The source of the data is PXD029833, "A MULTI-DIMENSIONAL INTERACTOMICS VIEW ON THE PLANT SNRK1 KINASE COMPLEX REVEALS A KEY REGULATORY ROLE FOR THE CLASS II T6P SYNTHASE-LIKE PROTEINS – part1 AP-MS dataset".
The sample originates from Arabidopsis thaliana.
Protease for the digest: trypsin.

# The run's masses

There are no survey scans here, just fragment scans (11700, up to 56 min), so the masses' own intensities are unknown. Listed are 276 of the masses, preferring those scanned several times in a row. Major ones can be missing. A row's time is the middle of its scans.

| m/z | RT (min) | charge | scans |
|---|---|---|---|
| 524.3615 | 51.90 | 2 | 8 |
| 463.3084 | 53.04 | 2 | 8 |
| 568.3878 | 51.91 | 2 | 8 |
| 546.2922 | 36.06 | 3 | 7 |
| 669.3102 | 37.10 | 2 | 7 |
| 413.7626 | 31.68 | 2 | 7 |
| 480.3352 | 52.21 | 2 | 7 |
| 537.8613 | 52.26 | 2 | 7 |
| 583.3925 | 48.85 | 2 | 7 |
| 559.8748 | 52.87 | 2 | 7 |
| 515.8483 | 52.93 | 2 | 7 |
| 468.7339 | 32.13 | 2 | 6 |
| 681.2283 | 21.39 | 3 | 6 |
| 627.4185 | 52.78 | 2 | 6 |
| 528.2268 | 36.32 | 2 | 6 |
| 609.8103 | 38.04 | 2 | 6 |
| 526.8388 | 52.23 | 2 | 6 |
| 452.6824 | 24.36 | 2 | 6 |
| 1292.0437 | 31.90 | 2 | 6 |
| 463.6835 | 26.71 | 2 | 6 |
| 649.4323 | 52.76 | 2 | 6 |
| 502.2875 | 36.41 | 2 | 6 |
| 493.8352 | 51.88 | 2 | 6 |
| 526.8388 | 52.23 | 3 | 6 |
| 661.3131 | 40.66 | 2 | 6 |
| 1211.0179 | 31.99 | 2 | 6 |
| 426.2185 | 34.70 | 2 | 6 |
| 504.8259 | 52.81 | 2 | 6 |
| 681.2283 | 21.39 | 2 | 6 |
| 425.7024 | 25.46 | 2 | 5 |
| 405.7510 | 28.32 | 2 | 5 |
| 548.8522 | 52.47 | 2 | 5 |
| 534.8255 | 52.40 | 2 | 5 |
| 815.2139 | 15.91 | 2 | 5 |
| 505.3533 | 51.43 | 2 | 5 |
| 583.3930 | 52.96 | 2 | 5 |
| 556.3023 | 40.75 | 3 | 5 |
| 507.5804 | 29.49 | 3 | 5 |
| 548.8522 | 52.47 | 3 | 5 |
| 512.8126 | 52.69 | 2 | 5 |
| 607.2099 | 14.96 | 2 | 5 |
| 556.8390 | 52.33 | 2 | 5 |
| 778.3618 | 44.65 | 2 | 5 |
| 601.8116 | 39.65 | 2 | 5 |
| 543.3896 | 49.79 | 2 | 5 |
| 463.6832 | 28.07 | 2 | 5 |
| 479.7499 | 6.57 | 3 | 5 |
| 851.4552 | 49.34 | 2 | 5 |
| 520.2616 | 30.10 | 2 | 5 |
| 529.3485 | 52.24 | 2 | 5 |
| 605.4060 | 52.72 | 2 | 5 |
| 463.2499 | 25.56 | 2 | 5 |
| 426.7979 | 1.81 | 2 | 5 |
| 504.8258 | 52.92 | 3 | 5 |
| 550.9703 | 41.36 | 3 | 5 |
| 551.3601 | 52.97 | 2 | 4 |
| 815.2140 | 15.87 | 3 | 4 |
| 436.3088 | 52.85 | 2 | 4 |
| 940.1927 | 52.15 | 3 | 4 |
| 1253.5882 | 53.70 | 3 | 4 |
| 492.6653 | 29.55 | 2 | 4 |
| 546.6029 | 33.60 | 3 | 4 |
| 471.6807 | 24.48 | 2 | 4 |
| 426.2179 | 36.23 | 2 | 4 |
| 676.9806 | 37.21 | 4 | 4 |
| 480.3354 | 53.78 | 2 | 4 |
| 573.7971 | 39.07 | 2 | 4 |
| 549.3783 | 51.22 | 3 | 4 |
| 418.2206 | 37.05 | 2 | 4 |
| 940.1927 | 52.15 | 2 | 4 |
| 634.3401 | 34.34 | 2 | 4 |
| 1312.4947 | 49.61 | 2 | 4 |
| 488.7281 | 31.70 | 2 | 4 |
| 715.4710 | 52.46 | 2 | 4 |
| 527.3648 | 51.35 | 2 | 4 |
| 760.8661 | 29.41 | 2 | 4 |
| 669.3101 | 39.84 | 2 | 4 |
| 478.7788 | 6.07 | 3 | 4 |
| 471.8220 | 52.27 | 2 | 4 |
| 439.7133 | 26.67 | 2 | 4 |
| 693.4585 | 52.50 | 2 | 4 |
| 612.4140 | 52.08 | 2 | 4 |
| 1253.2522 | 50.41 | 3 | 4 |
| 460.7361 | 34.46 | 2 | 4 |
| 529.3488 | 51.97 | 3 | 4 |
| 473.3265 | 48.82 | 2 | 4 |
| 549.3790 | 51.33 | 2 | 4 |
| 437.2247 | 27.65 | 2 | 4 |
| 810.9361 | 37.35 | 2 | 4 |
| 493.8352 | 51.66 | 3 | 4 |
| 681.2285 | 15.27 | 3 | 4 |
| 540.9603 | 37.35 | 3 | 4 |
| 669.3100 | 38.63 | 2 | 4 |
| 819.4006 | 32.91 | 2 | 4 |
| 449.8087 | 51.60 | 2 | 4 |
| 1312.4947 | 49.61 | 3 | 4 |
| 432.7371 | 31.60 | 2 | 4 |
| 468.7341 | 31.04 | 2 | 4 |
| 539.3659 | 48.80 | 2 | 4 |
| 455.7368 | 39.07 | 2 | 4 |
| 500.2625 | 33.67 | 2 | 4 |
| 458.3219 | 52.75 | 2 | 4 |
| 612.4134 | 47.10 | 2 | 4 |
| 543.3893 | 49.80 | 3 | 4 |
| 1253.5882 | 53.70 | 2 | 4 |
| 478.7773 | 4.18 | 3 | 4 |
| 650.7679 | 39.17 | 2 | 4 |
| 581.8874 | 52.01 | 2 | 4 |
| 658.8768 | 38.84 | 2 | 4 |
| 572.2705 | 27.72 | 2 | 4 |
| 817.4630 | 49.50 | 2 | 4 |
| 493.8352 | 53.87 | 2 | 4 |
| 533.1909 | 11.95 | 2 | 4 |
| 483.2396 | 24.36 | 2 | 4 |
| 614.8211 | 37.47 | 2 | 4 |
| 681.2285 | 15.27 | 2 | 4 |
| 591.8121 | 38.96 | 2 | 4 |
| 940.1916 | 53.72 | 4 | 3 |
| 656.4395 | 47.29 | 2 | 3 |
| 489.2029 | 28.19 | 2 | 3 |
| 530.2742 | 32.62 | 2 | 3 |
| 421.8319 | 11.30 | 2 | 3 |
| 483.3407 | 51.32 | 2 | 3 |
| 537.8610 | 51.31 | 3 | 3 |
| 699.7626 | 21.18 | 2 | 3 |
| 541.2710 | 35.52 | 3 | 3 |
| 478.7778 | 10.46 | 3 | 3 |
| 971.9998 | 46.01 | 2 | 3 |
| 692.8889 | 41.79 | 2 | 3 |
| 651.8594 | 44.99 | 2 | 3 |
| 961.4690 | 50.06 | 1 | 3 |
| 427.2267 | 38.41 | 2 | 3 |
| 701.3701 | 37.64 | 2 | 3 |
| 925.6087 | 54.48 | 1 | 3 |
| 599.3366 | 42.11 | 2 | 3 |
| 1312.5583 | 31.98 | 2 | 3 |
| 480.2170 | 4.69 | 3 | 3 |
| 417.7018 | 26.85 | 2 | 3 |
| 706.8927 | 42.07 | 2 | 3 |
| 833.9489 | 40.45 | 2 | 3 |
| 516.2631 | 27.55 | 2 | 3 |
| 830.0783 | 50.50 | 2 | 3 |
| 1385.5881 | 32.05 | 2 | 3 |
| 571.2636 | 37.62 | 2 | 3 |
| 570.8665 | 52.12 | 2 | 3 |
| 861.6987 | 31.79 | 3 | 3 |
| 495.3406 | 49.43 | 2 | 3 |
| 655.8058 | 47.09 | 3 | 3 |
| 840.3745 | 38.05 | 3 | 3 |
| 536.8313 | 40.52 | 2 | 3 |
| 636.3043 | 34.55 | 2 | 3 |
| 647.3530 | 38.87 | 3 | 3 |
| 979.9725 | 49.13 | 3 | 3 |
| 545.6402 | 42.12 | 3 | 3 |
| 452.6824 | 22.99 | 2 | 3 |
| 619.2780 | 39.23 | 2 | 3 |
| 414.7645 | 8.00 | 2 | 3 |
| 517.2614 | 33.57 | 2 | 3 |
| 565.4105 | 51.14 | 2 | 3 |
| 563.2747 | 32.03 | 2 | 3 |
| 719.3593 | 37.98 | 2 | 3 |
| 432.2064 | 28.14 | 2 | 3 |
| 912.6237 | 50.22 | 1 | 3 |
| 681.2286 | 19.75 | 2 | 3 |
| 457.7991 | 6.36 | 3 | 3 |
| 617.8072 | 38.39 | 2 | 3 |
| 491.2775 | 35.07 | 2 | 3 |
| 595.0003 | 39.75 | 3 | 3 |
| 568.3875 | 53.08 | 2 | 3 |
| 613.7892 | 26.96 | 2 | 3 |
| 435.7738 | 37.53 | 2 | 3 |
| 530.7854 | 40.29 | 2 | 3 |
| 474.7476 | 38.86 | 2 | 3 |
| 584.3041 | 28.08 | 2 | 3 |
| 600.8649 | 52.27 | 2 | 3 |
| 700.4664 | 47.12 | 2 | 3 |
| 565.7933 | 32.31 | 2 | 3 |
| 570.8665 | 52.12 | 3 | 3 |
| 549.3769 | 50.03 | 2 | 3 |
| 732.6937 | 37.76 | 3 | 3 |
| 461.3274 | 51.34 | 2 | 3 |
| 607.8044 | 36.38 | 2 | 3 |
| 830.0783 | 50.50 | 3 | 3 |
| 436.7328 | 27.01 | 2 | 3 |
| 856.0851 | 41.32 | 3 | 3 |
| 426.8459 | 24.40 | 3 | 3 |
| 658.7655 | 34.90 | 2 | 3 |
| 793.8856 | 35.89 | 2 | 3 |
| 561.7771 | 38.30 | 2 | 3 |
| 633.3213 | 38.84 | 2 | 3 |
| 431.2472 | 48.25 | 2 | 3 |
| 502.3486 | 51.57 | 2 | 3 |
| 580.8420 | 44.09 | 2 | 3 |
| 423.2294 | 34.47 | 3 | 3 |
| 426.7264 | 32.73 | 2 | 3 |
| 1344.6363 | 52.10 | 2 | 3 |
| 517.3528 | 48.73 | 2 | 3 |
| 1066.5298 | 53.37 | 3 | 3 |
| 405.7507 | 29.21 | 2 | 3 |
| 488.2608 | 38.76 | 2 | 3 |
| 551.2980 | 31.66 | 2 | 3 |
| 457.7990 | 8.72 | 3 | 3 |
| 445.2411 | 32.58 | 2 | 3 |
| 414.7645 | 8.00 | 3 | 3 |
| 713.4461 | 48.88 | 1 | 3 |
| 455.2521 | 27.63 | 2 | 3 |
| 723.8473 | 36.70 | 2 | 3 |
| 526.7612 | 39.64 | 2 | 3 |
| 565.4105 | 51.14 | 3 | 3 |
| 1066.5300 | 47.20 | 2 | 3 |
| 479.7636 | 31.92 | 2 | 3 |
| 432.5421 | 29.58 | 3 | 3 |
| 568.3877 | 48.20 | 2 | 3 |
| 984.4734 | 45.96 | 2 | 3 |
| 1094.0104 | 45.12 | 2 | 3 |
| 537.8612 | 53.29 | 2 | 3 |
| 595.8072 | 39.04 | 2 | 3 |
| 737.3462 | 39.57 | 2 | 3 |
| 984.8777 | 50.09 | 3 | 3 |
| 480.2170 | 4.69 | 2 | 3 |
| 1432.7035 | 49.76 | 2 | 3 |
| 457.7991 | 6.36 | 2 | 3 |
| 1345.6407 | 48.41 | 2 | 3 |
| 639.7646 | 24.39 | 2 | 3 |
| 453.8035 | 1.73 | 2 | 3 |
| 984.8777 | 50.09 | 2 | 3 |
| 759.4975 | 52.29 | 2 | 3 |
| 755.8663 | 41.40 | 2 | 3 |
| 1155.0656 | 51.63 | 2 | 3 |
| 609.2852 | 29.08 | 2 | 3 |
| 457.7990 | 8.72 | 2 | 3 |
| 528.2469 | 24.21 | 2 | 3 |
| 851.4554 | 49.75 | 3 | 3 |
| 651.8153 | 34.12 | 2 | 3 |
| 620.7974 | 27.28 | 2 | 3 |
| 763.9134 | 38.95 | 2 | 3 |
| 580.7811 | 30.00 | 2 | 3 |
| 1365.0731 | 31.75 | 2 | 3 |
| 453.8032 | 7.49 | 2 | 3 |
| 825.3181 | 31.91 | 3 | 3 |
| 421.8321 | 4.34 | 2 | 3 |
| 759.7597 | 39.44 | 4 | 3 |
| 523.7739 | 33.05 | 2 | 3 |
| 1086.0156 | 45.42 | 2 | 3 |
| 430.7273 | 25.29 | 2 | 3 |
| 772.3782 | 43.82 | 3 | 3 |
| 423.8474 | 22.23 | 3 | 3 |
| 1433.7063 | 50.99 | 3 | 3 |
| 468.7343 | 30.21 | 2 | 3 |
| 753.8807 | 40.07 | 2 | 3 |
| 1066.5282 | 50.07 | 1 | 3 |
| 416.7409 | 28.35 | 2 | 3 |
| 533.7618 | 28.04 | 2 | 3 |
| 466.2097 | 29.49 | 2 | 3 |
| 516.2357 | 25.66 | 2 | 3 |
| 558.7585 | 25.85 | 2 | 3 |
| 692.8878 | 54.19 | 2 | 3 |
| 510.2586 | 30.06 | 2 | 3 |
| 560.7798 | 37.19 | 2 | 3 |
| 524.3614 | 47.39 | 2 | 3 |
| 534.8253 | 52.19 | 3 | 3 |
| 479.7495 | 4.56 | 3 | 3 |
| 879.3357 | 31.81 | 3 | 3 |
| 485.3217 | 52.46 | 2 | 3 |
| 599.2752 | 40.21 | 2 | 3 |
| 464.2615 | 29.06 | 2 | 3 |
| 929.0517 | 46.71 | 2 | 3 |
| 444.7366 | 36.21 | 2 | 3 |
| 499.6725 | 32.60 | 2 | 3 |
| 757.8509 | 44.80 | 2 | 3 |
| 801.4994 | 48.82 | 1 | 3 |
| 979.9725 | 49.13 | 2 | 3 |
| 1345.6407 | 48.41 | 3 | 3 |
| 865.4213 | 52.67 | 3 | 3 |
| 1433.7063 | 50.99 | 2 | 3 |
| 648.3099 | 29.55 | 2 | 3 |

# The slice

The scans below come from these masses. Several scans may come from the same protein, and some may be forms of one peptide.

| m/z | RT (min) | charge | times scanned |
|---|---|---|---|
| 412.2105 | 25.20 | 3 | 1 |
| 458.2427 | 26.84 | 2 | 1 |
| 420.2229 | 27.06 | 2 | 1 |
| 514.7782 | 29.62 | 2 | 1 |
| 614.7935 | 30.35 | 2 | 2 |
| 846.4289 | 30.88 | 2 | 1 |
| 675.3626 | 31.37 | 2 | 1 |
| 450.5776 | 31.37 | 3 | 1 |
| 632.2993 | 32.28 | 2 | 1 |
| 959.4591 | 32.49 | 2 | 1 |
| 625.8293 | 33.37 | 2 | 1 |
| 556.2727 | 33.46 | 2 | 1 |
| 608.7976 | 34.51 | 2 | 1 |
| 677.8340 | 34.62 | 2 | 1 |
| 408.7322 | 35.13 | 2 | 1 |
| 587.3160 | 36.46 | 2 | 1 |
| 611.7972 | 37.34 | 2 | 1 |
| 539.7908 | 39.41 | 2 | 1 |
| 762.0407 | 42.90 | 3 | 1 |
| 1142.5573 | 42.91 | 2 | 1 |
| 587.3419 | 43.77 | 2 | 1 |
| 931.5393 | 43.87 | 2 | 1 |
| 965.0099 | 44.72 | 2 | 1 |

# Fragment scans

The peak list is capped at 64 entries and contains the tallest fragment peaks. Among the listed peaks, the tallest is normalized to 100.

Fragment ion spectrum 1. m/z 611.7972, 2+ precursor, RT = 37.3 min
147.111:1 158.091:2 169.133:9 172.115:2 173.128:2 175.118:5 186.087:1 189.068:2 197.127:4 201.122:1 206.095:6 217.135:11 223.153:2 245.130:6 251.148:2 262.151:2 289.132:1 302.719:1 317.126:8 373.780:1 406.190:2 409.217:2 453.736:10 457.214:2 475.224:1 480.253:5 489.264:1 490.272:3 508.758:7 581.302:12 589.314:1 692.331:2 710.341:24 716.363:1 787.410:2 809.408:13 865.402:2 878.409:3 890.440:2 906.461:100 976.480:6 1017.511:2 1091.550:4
Candidate: MGQPVETAFSR
Confidence: confident, 99%
Peak identities:
147.111 1 unknown
158.091 2 y1-NH3
169.133 9 internal PV-CO
172.115 2 unknown
173.128 2 unknown
175.118 5 y1
186.087 1 internal GQ
189.068 2 b2
197.127 4 internal PV
201.122 1 unknown
206.095 6 unknown
217.135 11 unknown
223.153 2 unknown
245.130 6 unknown
251.148 2 unknown
262.151 2 y2
289.132 1 a3
302.719 1 unknown
317.126 8 b3
373.780 1 unknown
406.190 2 unknown
409.217 2 y3
453.736 10 y8++
457.214 2 unknown
475.224 1 unknown
480.253 5 y4
489.264 1 unknown
490.272 3 unknown
508.758 7 y9-H2O++
581.302 12 y5
589.314 1 unknown
692.331 2 y6-H2O
710.341 24 y6
716.363 1 unknown
787.410 2 unknown
809.408 13 y7
865.402 2 unknown
878.409 3 unknown
890.440 2 unknown
906.461 100 y8
976.480 6 unknown
1017.511 2 unknown
1091.550 4 y10

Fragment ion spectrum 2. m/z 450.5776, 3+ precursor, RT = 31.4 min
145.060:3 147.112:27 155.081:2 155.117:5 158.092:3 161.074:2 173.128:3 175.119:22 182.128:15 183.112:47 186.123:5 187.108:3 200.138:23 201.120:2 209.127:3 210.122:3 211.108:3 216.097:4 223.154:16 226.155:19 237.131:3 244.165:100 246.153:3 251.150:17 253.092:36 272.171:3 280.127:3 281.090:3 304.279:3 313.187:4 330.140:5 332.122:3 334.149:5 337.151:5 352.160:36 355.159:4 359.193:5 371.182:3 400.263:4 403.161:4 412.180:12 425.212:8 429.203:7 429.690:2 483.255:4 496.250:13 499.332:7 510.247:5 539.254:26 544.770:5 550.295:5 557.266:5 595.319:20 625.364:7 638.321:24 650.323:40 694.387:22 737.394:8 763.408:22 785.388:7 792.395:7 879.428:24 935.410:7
Candidate: QVSGANVVVHDPK
Confidence: confident, 99%
Peak identities:
145.060 3 unknown
147.112 27 y1
155.081 2 unknown
155.117 5 unknown
158.092 3 unknown
161.074 2 unknown
173.128 3 unknown
175.119 22 unknown
182.128 15 unknown
183.112 47 unknown
186.123 5 unknown
187.108 3 unknown
200.138 23 a2
201.120 2 unknown
209.127 3 unknown
210.122 3 b2-H2O
211.108 3 b2-NH3
216.097 4 internal SGA
223.154 16 unknown
226.155 19 y2-H2O
237.131 3 unknown
244.165 100 y2
246.153 3 unknown
251.150 17 unknown
253.092 36 unknown
272.171 3 unknown
280.127 3 unknown
281.090 3 unknown
304.279 3 unknown
313.187 4 internal NVV
330.140 5 internal SGAN
332.122 3 unknown
334.149 5 unknown
337.151 5 unknown
352.160 36 internal VHD
355.159 4 b4-NH3
359.193 5 y3
371.182 3 unknown
400.263 4 unknown
403.161 4 unknown
412.180 12 unknown
425.212 8 b5-H2O
429.203 7 unknown
429.690 2 unknown
483.255 4 unknown
496.250 13 y4
499.332 7 unknown
510.247 5 unknown
539.254 26 b6-H2O
544.770 5 unknown
550.295 5 unknown
557.266 5 b6
595.319 20 y5
625.364 7 unknown
638.321 24 b7-H2O
650.323 40 unknown
694.387 22 y6
737.394 8 b8-H2O
763.408 22 unknown
785.388 7 unknown
792.395 7 unknown
879.428 24 unknown
935.410 7 unknown

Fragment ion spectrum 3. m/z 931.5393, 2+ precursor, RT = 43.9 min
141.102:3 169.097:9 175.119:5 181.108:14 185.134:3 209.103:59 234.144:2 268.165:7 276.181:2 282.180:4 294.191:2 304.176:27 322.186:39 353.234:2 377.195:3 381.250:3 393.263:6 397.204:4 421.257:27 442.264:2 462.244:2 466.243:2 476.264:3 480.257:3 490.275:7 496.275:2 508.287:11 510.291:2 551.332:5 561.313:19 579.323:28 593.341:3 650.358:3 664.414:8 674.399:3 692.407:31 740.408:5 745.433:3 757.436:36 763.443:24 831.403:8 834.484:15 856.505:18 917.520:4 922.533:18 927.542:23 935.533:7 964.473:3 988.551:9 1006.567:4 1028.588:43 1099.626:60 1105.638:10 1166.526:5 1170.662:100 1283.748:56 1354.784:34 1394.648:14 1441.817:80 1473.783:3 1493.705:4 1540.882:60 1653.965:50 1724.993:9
Candidate: HAIVSAIAATAVPALVMAR
Confidence: confident, 99%
Peak identities:
141.102 3 internal PA-CO
169.097 9 internal PA
175.119 5 y1
181.108 14 a2
185.134 3 unknown
209.103 59 b2
234.144 2 unknown
268.165 7 internal AVP
276.181 2 unknown
282.180 4 internal PAL
294.191 2 a3
304.176 27 b3-H2O
322.186 39 b3
353.234 2 unknown
377.195 3 y3
381.250 3 internal VPAL
393.263 6 a4
397.204 4 unknown
421.257 27 b4
442.264 2 unknown
462.244 2 unknown
466.243 2 unknown
476.264 3 y4
480.257 3 unknown
490.275 7 b5-H2O
496.275 2 unknown
508.287 11 b5
510.291 2 unknown
551.332 5 a6
561.313 19 b6-H2O
579.323 28 b6
593.341 3 unknown
650.358 3 unknown
664.414 8 a7
674.399 3 b7-H2O
692.407 31 b7
740.408 5 y7-NH3
745.433 3 b8-H2O
757.436 36 y7
763.443 24 b8
831.403 8 unknown
834.484 15 b9
856.505 18 y8
917.520 4 b10-H2O
922.533 18 precursor-H2O++
927.542 23 y9
935.533 7 b10
964.473 3 unknown
988.551 9 b11-H2O
1006.567 4 b11
1028.588 43 y10
1099.626 60 y11
1105.638 10 b12
1166.526 5 unknown
1170.662 100 y12
1283.748 56 y13
1354.784 34 y14
1394.648 14 unknown
1441.817 80 y15
1473.783 3 unknown
1493.705 4 unknown
1540.882 60 y16
1653.965 50 y17
1724.993 9 y18

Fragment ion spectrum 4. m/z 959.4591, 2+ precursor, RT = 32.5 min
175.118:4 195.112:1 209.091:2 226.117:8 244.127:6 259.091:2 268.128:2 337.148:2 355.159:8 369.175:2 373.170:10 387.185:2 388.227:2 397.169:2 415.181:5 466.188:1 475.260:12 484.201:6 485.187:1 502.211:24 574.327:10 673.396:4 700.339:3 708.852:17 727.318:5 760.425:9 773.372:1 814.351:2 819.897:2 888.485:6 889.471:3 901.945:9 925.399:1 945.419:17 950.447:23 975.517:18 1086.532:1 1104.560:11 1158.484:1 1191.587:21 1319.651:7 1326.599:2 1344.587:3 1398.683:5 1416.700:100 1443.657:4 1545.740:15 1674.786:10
Candidate: DKEEPQSESQSVVSNVR
Confidence: confident, 99%
Peak identities:
175.118 4 y1
195.112 1 unknown
209.091 2 unknown
226.117 8 b2-H2O
244.127 6 b2
259.091 2 internal EE
268.128 2 unknown
337.148 2 unknown
355.159 8 b3-H2O
369.175 2 internal KEE-H2O
373.170 10 b3
387.185 2 internal KEE
388.227 2 y3
397.169 2 unknown
415.181 5 unknown
466.188 1 unknown
475.260 12 y4
484.201 6 b4-H2O
485.187 1 b4-NH3
502.211 24 b4
574.327 10 y5
673.396 4 y6
700.339 3 y13-NH3++
708.852 17 y13++
727.318 5 b6
760.425 9 y7
773.372 1 y14++
814.351 2 b7
819.897 2 unknown
888.485 6 y8
889.471 3 unknown
901.945 9 y16++
925.399 1 unknown
945.419 17 unknown
950.447 23 precursor-H2O++
975.517 18 y9
1086.532 1 unknown
1104.560 11 y10
1158.484 1 b10
1191.587 21 y11
1319.651 7 y12
1326.599 2 unknown
1344.587 3 b12
1398.683 5 y13-H2O
1416.700 100 y13
1443.657 4 b13
1545.740 15 y14
1674.786 10 y15

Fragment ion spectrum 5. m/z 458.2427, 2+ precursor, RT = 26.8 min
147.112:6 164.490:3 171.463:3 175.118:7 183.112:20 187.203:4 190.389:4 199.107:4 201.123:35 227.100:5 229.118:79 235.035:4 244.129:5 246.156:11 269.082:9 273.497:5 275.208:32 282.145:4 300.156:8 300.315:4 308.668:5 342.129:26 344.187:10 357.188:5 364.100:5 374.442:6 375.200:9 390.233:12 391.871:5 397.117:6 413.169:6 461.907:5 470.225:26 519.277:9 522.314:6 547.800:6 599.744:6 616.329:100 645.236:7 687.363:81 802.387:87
Candidate: LDAPEDKK
Confidence: confident, 99%
Peak identities:
147.112 6 y1
164.490 3 unknown
171.463 3 unknown
175.118 7 unknown
183.112 20 unknown
187.203 4 unknown
190.389 4 unknown
199.107 4 unknown
201.123 35 a2
227.100 5 unknown
229.118 79 b2
235.035 4 unknown
244.129 5 internal DK
246.156 11 unknown
269.082 9 unknown
273.497 5 unknown
275.208 32 y2
282.145 4 b3-H2O
300.156 8 b3
300.315 4 unknown
308.668 5 y5++
342.129 26 internal PED
344.187 10 y6++
357.188 5 unknown
364.100 5 unknown
374.442 6 unknown
375.200 9 unknown
390.233 12 y3
391.871 5 unknown
397.117 6 unknown
413.169 6 internal DAPE
461.907 5 unknown
470.225 26 internal PEDK
519.277 9 y4
522.314 6 unknown
547.800 6 unknown
599.744 6 unknown
616.329 100 y5
645.236 7 unknown
687.363 81 y6
802.387 87 y7

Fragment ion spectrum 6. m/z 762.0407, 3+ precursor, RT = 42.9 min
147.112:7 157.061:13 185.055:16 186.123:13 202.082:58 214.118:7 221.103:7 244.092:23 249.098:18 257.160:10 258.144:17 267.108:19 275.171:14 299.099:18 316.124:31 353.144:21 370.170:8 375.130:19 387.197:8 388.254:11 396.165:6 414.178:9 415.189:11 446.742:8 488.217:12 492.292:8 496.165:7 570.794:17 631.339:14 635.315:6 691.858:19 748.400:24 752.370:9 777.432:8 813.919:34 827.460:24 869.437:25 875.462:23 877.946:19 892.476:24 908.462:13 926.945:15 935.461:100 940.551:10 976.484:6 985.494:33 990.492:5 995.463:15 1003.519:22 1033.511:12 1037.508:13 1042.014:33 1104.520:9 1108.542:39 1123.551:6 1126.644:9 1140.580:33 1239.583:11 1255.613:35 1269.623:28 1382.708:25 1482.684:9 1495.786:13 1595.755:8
Candidate: SNNVDQMLLEHQLMNELQK
Confidence: confident, 99%
Peak identities:
147.112 7 y1
157.061 13 unknown
185.055 16 b2-NH3
186.123 13 internal NV-CO
202.082 58 b2
214.118 7 internal NV
221.103 7 unknown
244.092 23 internal DQ
249.098 18 internal EH-H2O
257.160 10 y2-H2O
258.144 17 y2-NH3
267.108 19 internal EH
275.171 14 y2
299.099 18 b3-NH3
316.124 31 b3
353.144 21 unknown
370.170 8 unknown
375.130 19 internal DQM
387.197 8 a4
388.254 11 y3
396.165 6 unknown
414.178 9 unknown
415.189 11 b4
446.742 8 unknown
488.217 12 internal DQML
492.292 8 unknown
496.165 7 unknown
570.794 17 y9++
631.339 14 y5
635.315 6 y10++
691.858 19 y11++
748.400 24 y12++
752.370 9 unknown
777.432 8 unknown
813.919 34 y13++
827.460 24 unknown
869.437 25 y14-NH3++
875.462 23 y7
877.946 19 y14++
892.476 24 unknown
908.462 13 unknown
926.945 15 y15-NH3++
935.461 100 y15++
940.551 10 unknown
976.484 6 y16-NH3++
985.494 33 unknown
990.492 5 unknown
995.463 15 unknown
1003.519 22 y8
1033.511 12 y17-NH3++
1037.508 13 unknown
1042.014 33 y17++
1104.520 9 unknown
1108.542 39 unknown
1123.551 6 y9-NH3
1126.644 9 unknown
1140.580 33 y9
1239.583 11 unknown
1255.613 35 unknown
1269.623 28 y10
1382.708 25 y11
1482.684 9 unknown
1495.786 13 y12
1595.755 8 unknown

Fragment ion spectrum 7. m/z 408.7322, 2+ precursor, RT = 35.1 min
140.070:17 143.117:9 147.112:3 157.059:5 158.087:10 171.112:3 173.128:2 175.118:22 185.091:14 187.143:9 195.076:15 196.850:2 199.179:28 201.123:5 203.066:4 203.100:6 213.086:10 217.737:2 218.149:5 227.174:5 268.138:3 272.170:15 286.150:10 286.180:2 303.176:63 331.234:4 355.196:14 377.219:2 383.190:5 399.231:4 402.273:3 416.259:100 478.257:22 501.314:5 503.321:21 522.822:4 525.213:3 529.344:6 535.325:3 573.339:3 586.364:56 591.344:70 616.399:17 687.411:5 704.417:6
Candidate: ETGLLGAR
Confidence: confident, 99%
Peak identities:
140.070 17 unknown
143.117 9 internal GL-CO
147.112 3 unknown
157.059 5 unknown
158.087 10 unknown
171.112 3 internal GL
173.128 2 unknown
175.118 22 y1
185.091 14 unknown
187.143 9 unknown
195.076 15 unknown
196.850 2 unknown
199.179 28 internal LL-CO
201.123 5 unknown
203.066 4 unknown
203.100 6 a2
213.086 10 b2-H2O
217.737 2 unknown
218.149 5 unknown
227.174 5 internal LL
268.138 3 unknown
272.170 15 unknown
286.150 10 y3-NH3
286.180 2 unknown
303.176 63 y3
331.234 4 unknown
355.196 14 unknown
377.219 2 unknown
383.190 5 b4-H2O
399.231 4 y4-NH3
402.273 3 unknown
416.259 100 y4
478.257 22 unknown
501.314 5 unknown
503.321 21 unknown
522.822 4 unknown
525.213 3 unknown
529.344 6 y5
535.325 3 unknown
573.339 3 unknown
586.364 56 y6
591.344 70 unknown
616.399 17 unknown
687.411 5 y7
704.417 6 unknown

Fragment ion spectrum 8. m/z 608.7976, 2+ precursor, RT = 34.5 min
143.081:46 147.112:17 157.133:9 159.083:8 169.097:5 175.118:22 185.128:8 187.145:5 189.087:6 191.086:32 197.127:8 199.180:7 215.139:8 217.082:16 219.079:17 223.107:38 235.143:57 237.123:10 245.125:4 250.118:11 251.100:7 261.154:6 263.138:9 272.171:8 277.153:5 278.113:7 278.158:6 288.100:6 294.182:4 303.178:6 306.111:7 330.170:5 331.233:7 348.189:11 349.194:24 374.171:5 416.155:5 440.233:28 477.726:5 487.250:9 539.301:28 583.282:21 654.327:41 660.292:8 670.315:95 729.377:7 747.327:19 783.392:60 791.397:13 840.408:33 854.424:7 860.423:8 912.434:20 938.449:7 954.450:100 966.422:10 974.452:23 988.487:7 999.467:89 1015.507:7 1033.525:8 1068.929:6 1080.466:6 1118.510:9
Candidate: VYNWDVHQR
Confidence: confident, 99%
Peak identities:
143.081 46 unknown
147.112 17 unknown
157.133 9 unknown
159.083 8 unknown
169.097 5 unknown
175.118 22 y1
185.128 8 unknown
187.145 5 unknown
189.087 6 unknown
191.086 32 unknown
197.127 8 unknown
199.180 7 unknown
215.139 8 unknown
217.082 16 unknown
219.079 17 unknown
223.107 38 unknown
235.143 57 a2
237.123 10 unknown
245.125 4 b2-H2O
250.118 11 unknown
251.100 7 unknown
261.154 6 unknown
263.138 9 b2
272.171 8 unknown
277.153 5 unknown
278.113 7 unknown
278.158 6 unknown
288.100 6 unknown
294.182 4 unknown
303.178 6 y2
306.111 7 unknown
330.170 5 unknown
331.233 7 unknown
348.189 11 unknown
349.194 24 unknown
374.171 5 unknown
416.155 5 internal NWD
440.233 28 y3
477.726 5 y7++
487.250 9 unknown
539.301 28 y4
583.282 21 unknown
654.327 41 y5
660.292 8 unknown
670.315 95 unknown
729.377 7 unknown
747.327 19 unknown
783.392 60 unknown
791.397 13 unknown
840.408 33 y6
854.424 7 unknown
860.423 8 unknown
912.434 20 unknown
938.449 7 unknown
954.450 100 y7
966.422 10 unknown
974.452 23 unknown
988.487 7 unknown
999.467 89 unknown
1015.507 7 unknown
1033.525 8 unknown
1068.929 6 unknown
1080.466 6 unknown
1118.510 9 unknown

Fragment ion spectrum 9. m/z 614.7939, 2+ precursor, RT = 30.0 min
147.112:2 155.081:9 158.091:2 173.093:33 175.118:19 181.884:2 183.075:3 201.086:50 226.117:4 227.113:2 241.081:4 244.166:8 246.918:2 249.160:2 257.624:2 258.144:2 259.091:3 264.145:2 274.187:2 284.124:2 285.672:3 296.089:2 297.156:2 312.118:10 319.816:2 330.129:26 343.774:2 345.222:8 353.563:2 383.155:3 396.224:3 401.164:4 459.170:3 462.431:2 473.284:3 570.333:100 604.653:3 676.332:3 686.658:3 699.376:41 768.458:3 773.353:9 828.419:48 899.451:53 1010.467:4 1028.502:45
Candidate: AEEAEEPQAVR
Confidence: confident, 99%
Peak identities:
147.112 2 unknown
155.081 9 unknown
158.091 2 y1-NH3
173.093 33 a2
175.118 19 y1
181.884 2 unknown
183.075 3 b2-H2O
201.086 50 b2
226.117 4 internal PQ
227.113 2 unknown
241.081 4 internal EE-H2O
244.166 8 unknown
246.918 2 unknown
249.160 2 unknown
257.624 2 unknown
258.144 2 unknown
259.091 3 internal EE
264.145 2 unknown
274.187 2 y2
284.124 2 unknown
285.672 3 y5++
296.089 2 unknown
297.156 2 internal PQA
312.118 10 b3-H2O
319.816 2 unknown
330.129 26 b3
343.774 2 unknown
345.222 8 y3
353.563 2 unknown
383.155 3 b4-H2O
396.224 3 internal PQAV
401.164 4 b4
459.170 3 internal EEAE
462.431 2 unknown
473.284 3 y4
570.333 100 y5
604.653 3 unknown
676.332 3 unknown
686.658 3 unknown
699.376 41 y6
768.458 3 unknown
773.353 9 unknown
828.419 48 y7
899.451 53 y8
1010.467 4 unknown
1028.502 45 y9

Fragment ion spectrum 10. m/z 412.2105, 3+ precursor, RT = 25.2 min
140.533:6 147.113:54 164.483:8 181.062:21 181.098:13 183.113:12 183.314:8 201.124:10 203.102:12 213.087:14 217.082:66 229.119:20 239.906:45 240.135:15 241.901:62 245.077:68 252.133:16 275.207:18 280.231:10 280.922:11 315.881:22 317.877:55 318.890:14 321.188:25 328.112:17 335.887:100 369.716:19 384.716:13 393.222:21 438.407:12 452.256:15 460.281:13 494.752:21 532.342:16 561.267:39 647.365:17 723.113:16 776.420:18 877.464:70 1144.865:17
Candidate: LDETEDEKKK
Confidence: confident, 99%
Peak identities:
140.533 6 unknown
147.113 54 y1
164.483 8 unknown
181.062 21 unknown
181.098 13 unknown
183.113 12 unknown
183.314 8 unknown
201.124 10 a2
203.102 12 unknown
213.087 14 unknown
217.082 66 unknown
229.119 20 b2
239.906 45 unknown
240.135 15 unknown
241.901 62 unknown
245.077 68 unknown
252.133 16 unknown
275.207 18 y2
280.231 10 unknown
280.922 11 unknown
315.881 22 unknown
317.877 55 unknown
318.890 14 unknown
321.188 25 unknown
328.112 17 unknown
335.887 100 unknown
369.716 19 unknown
384.716 13 unknown
393.222 21 unknown
438.407 12 unknown
452.256 15 unknown
460.281 13 unknown
494.752 21 y8-H2O++
532.342 16 y4
561.267 39 y9++
647.365 17 y5
723.113 16 unknown
776.420 18 y6
877.464 70 y7
1144.865 17 unknown

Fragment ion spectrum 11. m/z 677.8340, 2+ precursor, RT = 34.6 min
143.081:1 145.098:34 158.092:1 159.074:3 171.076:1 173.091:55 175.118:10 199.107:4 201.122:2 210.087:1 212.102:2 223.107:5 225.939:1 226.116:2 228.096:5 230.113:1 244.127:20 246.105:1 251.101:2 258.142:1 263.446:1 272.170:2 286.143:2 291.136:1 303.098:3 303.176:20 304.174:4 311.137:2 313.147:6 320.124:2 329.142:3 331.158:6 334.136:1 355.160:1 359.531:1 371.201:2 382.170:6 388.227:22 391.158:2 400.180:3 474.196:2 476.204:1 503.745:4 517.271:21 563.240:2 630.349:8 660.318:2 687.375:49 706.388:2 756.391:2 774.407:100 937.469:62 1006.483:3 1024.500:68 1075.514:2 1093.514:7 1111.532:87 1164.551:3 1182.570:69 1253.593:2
Candidate: TAASSYSGIEGGVR
Confidence: confident, 99%
Peak identities:
143.081 1 internal AA
145.098 34 a2
158.092 1 y1-NH3
159.074 3 internal AS
171.076 1 unknown
173.091 55 b2
175.118 10 y1
199.107 4 unknown
201.122 2 unknown
210.087 1 unknown
212.102 2 internal AAS-H2O
223.107 5 internal SY-CO
225.939 1 unknown
226.116 2 b3-H2O
228.096 5 internal ASS-H2O
230.113 1 internal AAS
244.127 20 b3
246.105 1 internal ASS
251.101 2 internal SY
258.142 1 internal SGI
263.446 1 unknown
272.170 2 unknown
286.143 2 unknown
291.136 1 unknown
303.098 3 unknown
303.176 20 unknown
304.174 4 unknown
311.137 2 unknown
313.147 6 b4-H2O
320.124 2 unknown
329.142 3 unknown
331.158 6 b4
334.136 1 unknown
355.160 1 unknown
359.531 1 unknown
371.201 2 y4-NH3
382.170 6 unknown
388.227 22 y4
391.158 2 unknown
400.180 3 b5-H2O
474.196 2 unknown
476.204 1 unknown
503.745 4 y10-H2O++
517.271 21 y5
563.240 2 b6-H2O
630.349 8 y6
660.318 2 unknown
687.375 49 y7
706.388 2 unknown
756.391 2 y8-H2O
774.407 100 y8
937.469 62 y9
1006.483 3 y10-H2O
1024.500 68 y10
1075.514 2 unknown
1093.514 7 y11-H2O
1111.532 87 y11
1164.551 3 y12-H2O
1182.570 69 y12
1253.593 2 y13

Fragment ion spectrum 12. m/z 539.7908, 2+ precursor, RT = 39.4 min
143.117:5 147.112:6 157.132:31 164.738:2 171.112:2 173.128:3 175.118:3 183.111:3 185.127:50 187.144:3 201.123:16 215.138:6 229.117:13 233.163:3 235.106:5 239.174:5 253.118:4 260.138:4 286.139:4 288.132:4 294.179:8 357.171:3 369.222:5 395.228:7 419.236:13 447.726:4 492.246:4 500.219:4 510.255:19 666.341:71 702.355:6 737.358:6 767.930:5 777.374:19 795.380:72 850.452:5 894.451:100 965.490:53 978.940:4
Candidate: IAVEGVDTFK
Confidence: confident, 99%
Peak identities:
143.117 5 internal AV-CO
147.112 6 y1
157.132 31 a2
164.738 2 unknown
171.112 2 internal AV
173.128 3 unknown
175.118 3 unknown
183.111 3 unknown
185.127 50 b2
187.144 3 unknown
201.123 16 internal VE-CO
215.138 6 unknown
229.117 13 internal VE
233.163 3 unknown
235.106 5 unknown
239.174 5 unknown
253.118 4 unknown
260.138 4 unknown
286.139 4 internal VEG
288.132 4 unknown
294.179 8 y2
357.171 3 unknown
369.222 5 unknown
395.228 7 y3
419.236 13 unknown
447.726 4 y8++
492.246 4 y4-H2O
500.219 4 unknown
510.255 19 y4
666.341 71 y6
702.355 6 unknown
737.358 6 unknown
767.930 5 unknown
777.374 19 y7-H2O
795.380 72 y7
850.452 5 unknown
894.451 100 y8
965.490 53 y9
978.940 4 unknown

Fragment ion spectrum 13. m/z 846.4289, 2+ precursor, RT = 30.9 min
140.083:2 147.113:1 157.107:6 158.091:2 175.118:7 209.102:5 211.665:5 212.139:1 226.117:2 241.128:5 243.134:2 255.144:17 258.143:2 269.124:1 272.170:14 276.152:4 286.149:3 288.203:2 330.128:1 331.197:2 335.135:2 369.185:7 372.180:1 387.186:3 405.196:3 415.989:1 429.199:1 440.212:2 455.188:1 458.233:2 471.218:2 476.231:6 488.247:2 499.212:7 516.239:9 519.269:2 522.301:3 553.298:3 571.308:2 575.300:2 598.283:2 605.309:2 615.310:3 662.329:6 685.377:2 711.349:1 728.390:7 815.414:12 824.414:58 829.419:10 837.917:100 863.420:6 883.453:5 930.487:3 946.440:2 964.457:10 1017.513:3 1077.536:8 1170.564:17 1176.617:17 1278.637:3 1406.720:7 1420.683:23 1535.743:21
Candidate: RETEVITTSTSTNPR
Confidence: confident, 99%
Peak identities:
140.083 2 unknown
147.113 1 unknown
157.107 6 y1-H2O
158.091 2 y1-NH3
175.118 7 y1
209.102 5 unknown
211.665 5 unknown
212.139 1 unknown
226.117 2 unknown
241.128 5 unknown
243.134 2 unknown
255.144 17 y2-NH3
258.143 2 unknown
269.124 1 b2-NH3
272.170 14 y2
276.152 4 unknown
286.149 3 b2
288.203 2 unknown
330.128 1 unknown
331.197 2 unknown
335.135 2 unknown
369.185 7 b3-H2O
372.180 1 unknown
387.186 3 unknown
405.196 3 unknown
415.989 1 unknown
429.199 1 unknown
440.212 2 unknown
455.188 1 unknown
458.233 2 unknown
471.218 2 unknown
476.231 6 unknown
488.247 2 a4
499.212 7 b4-NH3
516.239 9 b4
519.269 2 unknown
522.301 3 unknown
553.298 3 unknown
571.308 2 unknown
575.300 2 unknown
598.283 2 b5-NH3
605.309 2 unknown
615.310 3 b5
662.329 6 unknown
685.377 2 unknown
711.349 1 unknown
728.390 7 b6
815.414 12 unknown
824.414 58 unknown
829.419 10 unknown
837.917 100 precursor-NH3++
863.420 6 y8
883.453 5 unknown
930.487 3 b8
946.440 2 y9-H2O
964.457 10 y9
1017.513 3 b9
1077.536 8 y10
1170.564 17 unknown
1176.617 17 y11
1278.637 3 unknown
1406.720 7 y13
1420.683 23 b13
1535.743 21 y14

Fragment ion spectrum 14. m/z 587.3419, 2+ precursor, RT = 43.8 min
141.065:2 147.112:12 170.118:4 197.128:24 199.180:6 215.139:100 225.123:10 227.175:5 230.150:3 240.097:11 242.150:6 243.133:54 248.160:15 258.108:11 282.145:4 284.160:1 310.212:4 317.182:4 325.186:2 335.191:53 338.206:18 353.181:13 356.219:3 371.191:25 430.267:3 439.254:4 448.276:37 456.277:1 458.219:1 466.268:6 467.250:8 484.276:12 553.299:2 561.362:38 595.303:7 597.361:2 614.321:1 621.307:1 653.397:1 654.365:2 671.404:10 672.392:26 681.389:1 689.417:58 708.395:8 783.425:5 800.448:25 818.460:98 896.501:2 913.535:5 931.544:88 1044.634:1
Candidate: ELLEQLLSTK
Confidence: confident, 99%
Peak identities:
141.065 2 unknown
147.112 12 y1
170.118 4 unknown
197.128 24 unknown
199.180 6 internal LL-CO
215.139 100 a2
225.123 10 b2-H2O
227.175 5 internal LL
230.150 3 y2-H2O
240.097 11 internal EQ-H2O
242.150 6 internal QL
243.133 54 b2
248.160 15 y2
258.108 11 internal EQ
282.145 4 unknown
284.160 1 unknown
310.212 4 unknown
317.182 4 y3-H2O
325.186 2 unknown
335.191 53 y3
338.206 18 b3-H2O
353.181 13 internal LEQ-H2O
356.219 3 b3
371.191 25 internal LEQ
430.267 3 y4-H2O
439.254 4 unknown
448.276 37 y4
456.277 1 unknown
458.219 1 unknown
466.268 6 unknown
467.250 8 b4-H2O
484.276 12 internal LLEQ
553.299 2 unknown
561.362 38 y5
595.303 7 b5-H2O
597.361 2 unknown
614.321 1 unknown
621.307 1 unknown
653.397 1 unknown
654.365 2 unknown
671.404 10 y6-H2O
672.392 26 y6-NH3
681.389 1 unknown
689.417 58 y6
708.395 8 b6-H2O
783.425 5 unknown
800.448 25 y7-H2O
818.460 98 y7
896.501 2 unknown
913.535 5 y8-H2O
931.544 88 y8
1044.634 1 y9

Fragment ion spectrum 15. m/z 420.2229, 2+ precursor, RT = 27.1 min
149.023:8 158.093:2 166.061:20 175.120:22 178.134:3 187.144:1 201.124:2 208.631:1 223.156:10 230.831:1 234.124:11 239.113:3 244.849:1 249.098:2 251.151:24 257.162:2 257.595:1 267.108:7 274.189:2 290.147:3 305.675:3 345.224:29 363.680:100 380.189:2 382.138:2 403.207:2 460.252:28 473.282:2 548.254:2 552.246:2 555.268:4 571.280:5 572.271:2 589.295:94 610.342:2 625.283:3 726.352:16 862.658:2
Candidate: IHEDAVR
Confidence: confident, 99%
Peak identities:
149.023 8 unknown
158.093 2 y1-NH3
166.061 20 unknown
175.120 22 y1
178.134 3 unknown
187.144 1 unknown
201.124 2 unknown
208.631 1 unknown
223.156 10 a2
230.831 1 unknown
234.124 11 unknown
239.113 3 internal HE-CO
244.849 1 unknown
249.098 2 internal HE-H2O
251.151 24 b2
257.162 2 y2-NH3
257.595 1 unknown
267.108 7 internal HE
274.189 2 y2
290.147 3 unknown
305.675 3 unknown
345.224 29 y3
363.680 100 y6++
380.189 2 b3
382.138 2 internal HED
403.207 2 unknown
460.252 28 y4
473.282 2 unknown
548.254 2 b5-H2O
552.246 2 unknown
555.268 4 unknown
571.280 5 y5-H2O
572.271 2 y5-NH3
589.295 94 y5
610.342 2 unknown
625.283 3 unknown
726.352 16 y6
862.658 2 unknown

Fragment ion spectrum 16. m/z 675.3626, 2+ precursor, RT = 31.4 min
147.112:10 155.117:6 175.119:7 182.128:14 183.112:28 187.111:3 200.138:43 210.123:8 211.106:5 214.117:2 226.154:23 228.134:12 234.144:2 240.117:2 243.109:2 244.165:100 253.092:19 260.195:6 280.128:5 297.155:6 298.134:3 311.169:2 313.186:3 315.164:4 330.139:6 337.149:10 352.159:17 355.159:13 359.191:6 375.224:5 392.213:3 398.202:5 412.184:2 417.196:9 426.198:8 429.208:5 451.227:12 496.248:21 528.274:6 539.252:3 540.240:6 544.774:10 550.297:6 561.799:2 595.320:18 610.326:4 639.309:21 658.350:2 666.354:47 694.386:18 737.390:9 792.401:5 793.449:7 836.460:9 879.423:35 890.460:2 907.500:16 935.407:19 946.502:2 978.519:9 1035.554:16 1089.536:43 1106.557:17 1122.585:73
The same neutral mass as scan 2, in a different charge state and at about the same time. Shared peaks include scan 2's y1, y2, y3, y4, y5 and y6.
Candidate: QVSGANVVVHDPK
Confidence: confident, 99%
Peak identities:
147.112 10 y1
155.117 6 unknown
175.119 7 unknown
182.128 14 unknown
183.112 28 unknown
187.111 3 unknown
200.138 43 a2
210.123 8 b2-H2O
211.106 5 b2-NH3
214.117 2 internal NV
226.154 23 y2-H2O
228.134 12 b2
234.144 2 unknown
240.117 2 unknown
243.109 2 internal GAN
244.165 100 y2
253.092 19 internal HD
260.195 6 unknown
280.128 5 unknown
297.155 6 b3-H2O
298.134 3 b3-NH3
311.169 2 unknown
313.186 3 internal NVV
315.164 4 b3
330.139 6 internal SGAN
337.149 10 unknown
352.159 17 internal VHD
355.159 13 b4-NH3
359.191 6 y3
375.224 5 unknown
392.213 3 unknown
398.202 5 unknown
412.184 2 unknown
417.196 9 unknown
426.198 8 b5-NH3
429.208 5 unknown
451.227 12 internal VVHD
496.248 21 y4
528.274 6 unknown
539.252 3 b6-H2O
540.240 6 b6-NH3
544.774 10 b11-H2O++
550.297 6 unknown
561.799 2 y11++
595.320 18 y5
610.326 4 unknown
639.309 21 b7-NH3
658.350 2 unknown
666.354 47 precursor-H2O++
694.386 18 y6
737.390 9 b8-H2O
792.401 5 unknown
793.449 7 y7
836.460 9 b9-H2O
879.423 35 unknown
890.460 2 y8-NH3
907.500 16 y8
935.407 19 unknown
946.502 2 unknown
978.519 9 y9
1035.554 16 y10
1089.536 43 b11-NH3
1106.557 17 b11
1122.585 73 y11

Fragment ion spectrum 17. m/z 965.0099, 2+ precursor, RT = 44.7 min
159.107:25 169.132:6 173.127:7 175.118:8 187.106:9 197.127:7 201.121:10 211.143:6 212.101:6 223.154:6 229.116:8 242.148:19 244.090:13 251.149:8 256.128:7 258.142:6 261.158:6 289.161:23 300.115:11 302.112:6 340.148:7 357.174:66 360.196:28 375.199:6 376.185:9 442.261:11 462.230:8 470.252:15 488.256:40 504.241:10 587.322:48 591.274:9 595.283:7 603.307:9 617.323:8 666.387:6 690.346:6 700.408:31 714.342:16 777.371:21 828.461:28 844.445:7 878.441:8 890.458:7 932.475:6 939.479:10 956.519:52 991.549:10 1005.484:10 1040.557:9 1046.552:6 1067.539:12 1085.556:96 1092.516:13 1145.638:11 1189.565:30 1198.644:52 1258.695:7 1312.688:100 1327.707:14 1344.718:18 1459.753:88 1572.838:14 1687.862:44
Candidate: LQDLFNLEQQIVQAGGR
Confidence: confident, 99%
Peak identities:
159.107 25 unknown
169.132 6 unknown
173.127 7 unknown
175.118 8 y1
187.106 9 unknown
197.127 7 unknown
201.121 10 internal DL-CO
211.143 6 unknown
212.101 6 unknown
223.154 6 unknown
229.116 8 internal DL
242.148 19 b2
244.090 13 internal QD
251.149 8 unknown
256.128 7 unknown
258.142 6 unknown
261.158 6 internal LF
289.161 23 y3
300.115 11 unknown
302.112 6 unknown
340.148 7 b3-NH3
357.174 66 b3
360.196 28 y4
375.199 6 internal LFN
376.185 9 internal DLF
442.261 11 a4
462.230 8 unknown
470.252 15 b4
488.256 40 y5
504.241 10 internal QDLF
587.322 48 y6
591.274 9 unknown
595.283 7 unknown
603.307 9 unknown
617.323 8 b5
666.387 6 unknown
690.346 6 unknown
700.408 31 y7
714.342 16 b6-NH3
777.371 21 unknown
828.461 28 y8
844.445 7 b7
878.441 8 unknown
890.458 7 unknown
932.475 6 unknown
939.479 10 unknown
956.519 52 y9
991.549 10 unknown
1005.484 10 unknown
1040.557 9 unknown
1046.552 6 unknown
1067.539 12 unknown
1085.556 96 y10
1092.516 13 unknown
1145.638 11 unknown
1189.565 30 unknown
1198.644 52 y11
1258.695 7 unknown
1312.688 100 y12
1327.707 14 unknown
1344.718 18 unknown
1459.753 88 y13
1572.838 14 y14
1687.862 44 y15

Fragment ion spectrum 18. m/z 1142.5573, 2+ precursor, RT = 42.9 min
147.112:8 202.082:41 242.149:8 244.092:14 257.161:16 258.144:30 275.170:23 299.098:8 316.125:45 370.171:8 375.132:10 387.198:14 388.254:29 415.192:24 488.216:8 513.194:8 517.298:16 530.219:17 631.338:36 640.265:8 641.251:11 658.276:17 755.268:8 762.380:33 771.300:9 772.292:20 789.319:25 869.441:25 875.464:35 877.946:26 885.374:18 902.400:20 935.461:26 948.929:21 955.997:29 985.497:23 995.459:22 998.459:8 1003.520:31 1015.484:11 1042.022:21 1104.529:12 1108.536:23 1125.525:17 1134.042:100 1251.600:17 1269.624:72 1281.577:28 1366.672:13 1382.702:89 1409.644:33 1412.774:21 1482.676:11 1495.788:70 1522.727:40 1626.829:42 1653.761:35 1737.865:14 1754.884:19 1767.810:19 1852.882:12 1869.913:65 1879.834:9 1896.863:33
Same neutral mass as scan 6, at another charge and at about the same time. Recurring here: scan 6's y7, y8, y10, y11, y12, y14++, y15++ and y17++.
Candidate: SNNVDQMLLEHQLMNELQK
Confidence: confident, 99%
Peak identities:
147.112 8 y1
202.082 41 b2
242.149 8 internal QL
244.092 14 internal DQ
257.161 16 y2-H2O
258.144 30 y2-NH3
275.170 23 y2
299.098 8 b3-NH3
316.125 45 b3
370.171 8 unknown
375.132 10 internal DQM
387.198 14 a4
388.254 29 y3
415.192 24 b4
488.216 8 internal DQML
513.194 8 b5-NH3
517.298 16 y4
530.219 17 b5
631.338 36 y5
640.265 8 b6-H2O
641.251 11 b6-NH3
658.276 17 b6
755.268 8 unknown
762.380 33 y6
771.300 9 b7-H2O
772.292 20 b7-NH3
789.319 25 b7
869.441 25 y14-NH3++
875.464 35 y7
877.946 26 y14++
885.374 18 b8-NH3
902.400 20 b8
935.461 26 y15++
948.929 21 b16++
955.997 29 unknown
985.497 23 unknown
995.459 22 unknown
998.459 8 b9-NH3
1003.520 31 y8
1015.484 11 b9
1042.022 21 y17++
1104.529 12 unknown
1108.536 23 unknown
1125.525 17 unknown
1134.042 100 precursor-NH3++
1251.600 17 y10-H2O
1269.624 72 y10
1281.577 28 b11
1366.672 13 unknown
1382.702 89 y11
1409.644 33 b12
1412.774 21 unknown
1482.676 11 unknown
1495.788 70 y12
1522.727 40 b13
1626.829 42 y13
1653.761 35 b14
1737.865 14 y14-NH3
1754.884 19 y14
1767.810 19 b15
1852.882 12 y15-NH3
1869.913 65 y15
1879.834 9 b16-NH3
1896.863 33 b16

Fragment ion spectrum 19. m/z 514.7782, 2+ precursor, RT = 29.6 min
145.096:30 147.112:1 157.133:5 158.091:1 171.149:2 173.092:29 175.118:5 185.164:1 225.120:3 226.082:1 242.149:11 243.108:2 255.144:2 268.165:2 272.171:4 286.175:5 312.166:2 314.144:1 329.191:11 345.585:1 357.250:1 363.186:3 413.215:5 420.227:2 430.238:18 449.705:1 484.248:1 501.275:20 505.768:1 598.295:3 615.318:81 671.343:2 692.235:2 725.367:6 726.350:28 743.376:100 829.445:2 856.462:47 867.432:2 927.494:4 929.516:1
Candidate: TAIQNATGPR
Confidence: confident, 99%
Peak identities:
145.096 30 a2
147.112 1 unknown
157.133 5 unknown
158.091 1 y1-NH3
171.149 2 unknown
173.092 29 b2
175.118 5 y1
185.164 1 unknown
225.120 3 unknown
226.082 1 unknown
242.149 11 internal IQ
243.108 2 internal QN
255.144 2 y2-NH3
268.165 2 b3-H2O
272.171 4 y2
286.175 5 b3
312.166 2 y3-NH3
314.144 1 internal QNA
329.191 11 y3
345.585 1 unknown
357.250 1 unknown
363.186 3 y7-H2O++
413.215 5 y4-NH3
420.227 2 unknown
430.238 18 y4
449.705 1 unknown
484.248 1 y5-NH3
501.275 20 y5
505.768 1 precursor-H2O++
598.295 3 y6-NH3
615.318 81 y6
671.343 2 unknown
692.235 2 unknown
725.367 6 y7-H2O
726.350 28 y7-NH3
743.376 100 y7
829.445 2 unknown
856.462 47 y8
867.432 2 unknown
927.494 4 y9
929.516 1 unknown

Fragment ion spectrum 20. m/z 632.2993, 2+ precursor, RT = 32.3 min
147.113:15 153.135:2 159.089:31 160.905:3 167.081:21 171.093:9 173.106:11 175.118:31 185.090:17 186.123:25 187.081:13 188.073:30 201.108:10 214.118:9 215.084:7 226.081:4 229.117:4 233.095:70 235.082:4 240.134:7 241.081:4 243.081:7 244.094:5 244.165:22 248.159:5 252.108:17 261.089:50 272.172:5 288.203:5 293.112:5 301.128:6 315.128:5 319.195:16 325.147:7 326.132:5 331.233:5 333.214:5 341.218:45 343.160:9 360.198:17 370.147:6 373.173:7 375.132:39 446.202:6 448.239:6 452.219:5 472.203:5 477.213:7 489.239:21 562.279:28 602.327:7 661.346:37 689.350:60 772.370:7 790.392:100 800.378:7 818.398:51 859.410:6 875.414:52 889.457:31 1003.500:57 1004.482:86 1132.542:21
Candidate: MENVEVNEATK
Confidence: confident, 99%
Peak identities:
147.113 15 y1
153.135 2 unknown
159.089 31 unknown
160.905 3 unknown
167.081 21 unknown
171.093 9 unknown
173.106 11 unknown
175.118 31 unknown
185.090 17 unknown
186.123 25 internal NV-CO
187.081 13 unknown
188.073 30 unknown
201.108 10 unknown
214.118 9 internal NV
215.084 7 unknown
226.081 4 internal EN-H2O
229.117 4 internal VE
233.095 70 a2
235.082 4 unknown
240.134 7 unknown
241.081 4 unknown
243.081 7 b2-H2O
244.094 5 internal EN
244.165 22 unknown
248.159 5 y2
252.108 17 unknown
261.089 50 b2
272.172 5 unknown
288.203 5 unknown
293.112 5 unknown
301.128 6 unknown
315.128 5 internal NEA
319.195 16 y3
325.147 7 internal ENV-H2O
326.132 5 unknown
331.233 5 unknown
333.214 5 unknown
341.218 45 unknown
343.160 9 internal ENV
360.198 17 unknown
370.147 6 unknown
373.173 7 unknown
375.132 39 b3
446.202 6 unknown
448.239 6 y4
452.219 5 unknown
472.203 5 internal ENVE
477.213 7 unknown
489.239 21 unknown
562.279 28 y5
602.327 7 unknown
661.346 37 y6
689.350 60 unknown
772.370 7 y7-H2O
790.392 100 y7
800.378 7 unknown
818.398 51 unknown
859.410 6 unknown
875.414 52 unknown
889.457 31 y8
1003.500 57 y9
1004.482 86 unknown
1132.542 21 y10

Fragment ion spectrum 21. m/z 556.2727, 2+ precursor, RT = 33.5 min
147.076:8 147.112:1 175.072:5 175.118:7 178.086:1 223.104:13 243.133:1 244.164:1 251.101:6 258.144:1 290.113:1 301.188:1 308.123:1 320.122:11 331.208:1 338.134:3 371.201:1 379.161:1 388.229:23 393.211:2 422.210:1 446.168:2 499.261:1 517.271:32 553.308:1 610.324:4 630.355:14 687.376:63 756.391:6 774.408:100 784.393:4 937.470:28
Relative to scan 11, the neutral mass is about 243.12 Da lighter. The peaks in common include that scan's y1, y4, y5, y6, y7, y8 and y9.
Candidate: SSYSGIEGGVR
Confidence: confident, 99%
Peak identities:
147.076 8 a2
147.112 1 unknown
175.072 5 b2
175.118 7 y1
178.086 1 unknown
223.104 13 unknown
243.133 1 internal IE
244.164 1 unknown
251.101 6 internal SY
258.144 1 internal SGI
290.113 1 internal YSG-H2O
301.188 1 unknown
308.123 1 internal YSG
320.122 11 b3-H2O
331.208 1 y3
338.134 3 b3
371.201 1 y4-NH3
379.161 1 unknown
388.229 23 y4
393.211 2 unknown
422.210 1 unknown
446.168 2 unknown
499.261 1 y5-H2O
517.271 32 y5
553.308 1 unknown
610.324 4 unknown
630.355 14 y6
687.376 63 y7
756.391 6 y8-H2O
774.408 100 y8
784.393 4 unknown
937.470 28 y9

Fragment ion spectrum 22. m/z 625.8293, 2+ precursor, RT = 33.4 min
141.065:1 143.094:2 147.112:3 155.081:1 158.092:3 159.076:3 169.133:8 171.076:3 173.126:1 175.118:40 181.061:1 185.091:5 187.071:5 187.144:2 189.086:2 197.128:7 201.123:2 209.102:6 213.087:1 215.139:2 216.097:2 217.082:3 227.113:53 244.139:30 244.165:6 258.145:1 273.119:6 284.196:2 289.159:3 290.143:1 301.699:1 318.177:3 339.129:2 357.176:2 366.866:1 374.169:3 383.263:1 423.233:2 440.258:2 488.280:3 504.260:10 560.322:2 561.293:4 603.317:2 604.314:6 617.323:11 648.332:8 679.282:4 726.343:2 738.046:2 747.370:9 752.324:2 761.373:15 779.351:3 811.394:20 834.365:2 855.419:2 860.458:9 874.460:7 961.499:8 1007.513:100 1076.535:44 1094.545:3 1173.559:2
Candidate: SRPVYSGLTDR
Confidence: confident, 99%
Peak identities:
141.065 1 unknown
143.094 2 unknown
147.112 3 unknown
155.081 1 unknown
158.092 3 y1-NH3
159.076 3 unknown
169.133 8 internal PV-CO
171.076 3 unknown
173.126 1 unknown
175.118 40 y1
181.061 1 unknown
185.091 5 unknown
187.071 5 unknown
187.144 2 internal LT-CO
189.086 2 internal TD-CO
197.128 7 internal PV
201.123 2 unknown
209.102 6 unknown
213.087 1 unknown
215.139 2 internal LT
216.097 2 unknown
217.082 3 internal TD
227.113 53 b2-NH3
244.139 30 b2
244.165 6 unknown
258.145 1 internal SGL
273.119 6 y2-NH3
284.196 2 unknown
289.159 3 unknown
290.143 1 y2
301.699 1 unknown
318.177 3 unknown
339.129 2 unknown
357.176 2 unknown
366.866 1 unknown
374.169 3 y3-NH3
383.263 1 unknown
423.233 2 b4-NH3
440.258 2 b4
488.280 3 unknown
504.260 10 y9++
560.322 2 unknown
561.293 4 y5
603.317 2 b5
604.314 6 unknown
617.323 11 precursor-NH3++
648.332 8 y6
679.282 4 unknown
726.343 2 unknown
738.046 2 unknown
747.370 9 b7
752.324 2 unknown
761.373 15 unknown
779.351 3 unknown
811.394 20 y7
834.365 2 unknown
855.419 2 unknown
860.458 9 b8
874.460 7 unknown
961.499 8 b9
1007.513 100 y9
1076.535 44 b10
1094.545 3 unknown
1173.559 2 unknown

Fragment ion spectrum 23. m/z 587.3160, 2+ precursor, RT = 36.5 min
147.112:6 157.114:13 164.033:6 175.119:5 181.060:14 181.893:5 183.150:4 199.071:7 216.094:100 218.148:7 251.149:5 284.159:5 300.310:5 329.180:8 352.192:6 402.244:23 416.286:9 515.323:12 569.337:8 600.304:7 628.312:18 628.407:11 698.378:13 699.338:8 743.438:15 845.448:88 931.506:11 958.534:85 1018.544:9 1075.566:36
Candidate: SQLFETHLAK
Confidence: confident, 99%
Peak identities:
147.112 6 y1
157.114 13 unknown
164.033 6 unknown
175.119 5 unknown
181.060 14 unknown
181.893 5 unknown
183.150 4 unknown
199.071 7 b2-NH3
216.094 100 b2
218.148 7 y2
251.149 5 internal HL
284.159 5 unknown
300.310 5 unknown
329.180 8 b3
352.192 6 unknown
402.244 23 unknown
416.286 9 unknown
515.323 12 unknown
569.337 8 y5
600.304 7 unknown
628.312 18 unknown
628.407 11 unknown
698.378 13 y6
699.338 8 unknown
743.438 15 unknown
845.448 88 y7
931.506 11 unknown
958.534 85 y8
1018.544 9 unknown
1075.566 36 unknown

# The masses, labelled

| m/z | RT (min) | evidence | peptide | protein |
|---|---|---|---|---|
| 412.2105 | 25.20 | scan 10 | LDETEDEKKK | HSP90-3 (or a close relative) |
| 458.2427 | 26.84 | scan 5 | LDAPEDKK | GYF domain-containing protein (F4I983) |
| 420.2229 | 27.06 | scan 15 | IHEDAVR | VPS51 |
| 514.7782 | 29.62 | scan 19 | TAIQNATGPR | DRP3B (or a close relative) |
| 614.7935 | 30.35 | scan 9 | AEEAEEPQAVR | RH22 |
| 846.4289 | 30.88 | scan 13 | RETEVITTSTSTNPR | GT-3A |
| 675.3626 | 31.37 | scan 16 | QVSGANVVVHDPK | hypothetical protein (A0A178WDD2) |
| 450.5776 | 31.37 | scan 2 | QVSGANVVVHDPK | hypothetical protein (A0A178WDD2) |
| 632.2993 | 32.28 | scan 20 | MENVEVNEATK | hypothetical protein (A0A7G2E5K6) |
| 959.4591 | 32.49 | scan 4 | DKEEPQSESQSVVSNVR | GYF domain-containing protein (F4I983) |
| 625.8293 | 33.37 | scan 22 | SRPVYSGLTDR | DRP3B |
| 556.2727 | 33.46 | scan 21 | SSYSGIEGGVR | GYF domain-containing protein (F4I983) |
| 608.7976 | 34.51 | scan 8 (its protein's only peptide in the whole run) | VYNWDVHQR | PFD3 (rests on one peptide) |
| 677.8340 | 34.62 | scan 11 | TAASSYSGIEGGVR | GYF domain-containing protein (F4I983) |
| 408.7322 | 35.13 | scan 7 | ETGLLGAR | GYF domain-containing protein (F4I983) |
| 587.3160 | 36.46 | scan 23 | SQLFETHLAK | VPS51 |
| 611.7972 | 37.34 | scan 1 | MGQPVETAFSR | RH22 |
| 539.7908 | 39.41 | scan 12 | IAVEGVDTFK | SRP-54C |
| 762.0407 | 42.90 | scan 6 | SNNVDQMLLEHQLMNELQK | GYF domain-containing protein (F4I983) |
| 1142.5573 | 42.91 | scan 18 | SNNVDQMLLEHQLMNELQK | GYF domain-containing protein (F4I983) |
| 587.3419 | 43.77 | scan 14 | ELLEQLLSTK | GYF domain-containing protein (F4I983) |
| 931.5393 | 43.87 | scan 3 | HAIVSAIAATAVPALVMAR | RPL4A (or a close relative) |
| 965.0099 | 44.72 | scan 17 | LQDLFNLEQQIVQAGGR | AHP3 |

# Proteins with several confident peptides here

- Scans 1 and 9: 2 peptides of DEAD-box ATP-dependent RNA helicase 22 (RH22, Q944S1). These scans cover residues 544-554 and 570-580 of its 581 residues.
- Scans 4, 5, 6, 7, 11, 14, 18 and 21: 7 peptides of GYF domain-containing protein (At1g24300, F4I983). These scans cover residues 70-77, 98-105, 177-193, 872-890, 922-931 and 1401-1414 of its 1495 residues.
- Scans 15 and 23: 2 peptides of Vacuolar protein sorting-associated protein 51 homolog (VPS51, Q0WQ75). These scans cover residues 292-298 and 655-664 of its 780 residues.
- Scans 19 and 22: 2 peptides of Dynamin-related protein 3B (DRP3B, Q8LFT2). These scans cover residues 282-292 and 410-419 of its 780 residues. 1 of the peptides could also come from a close relative.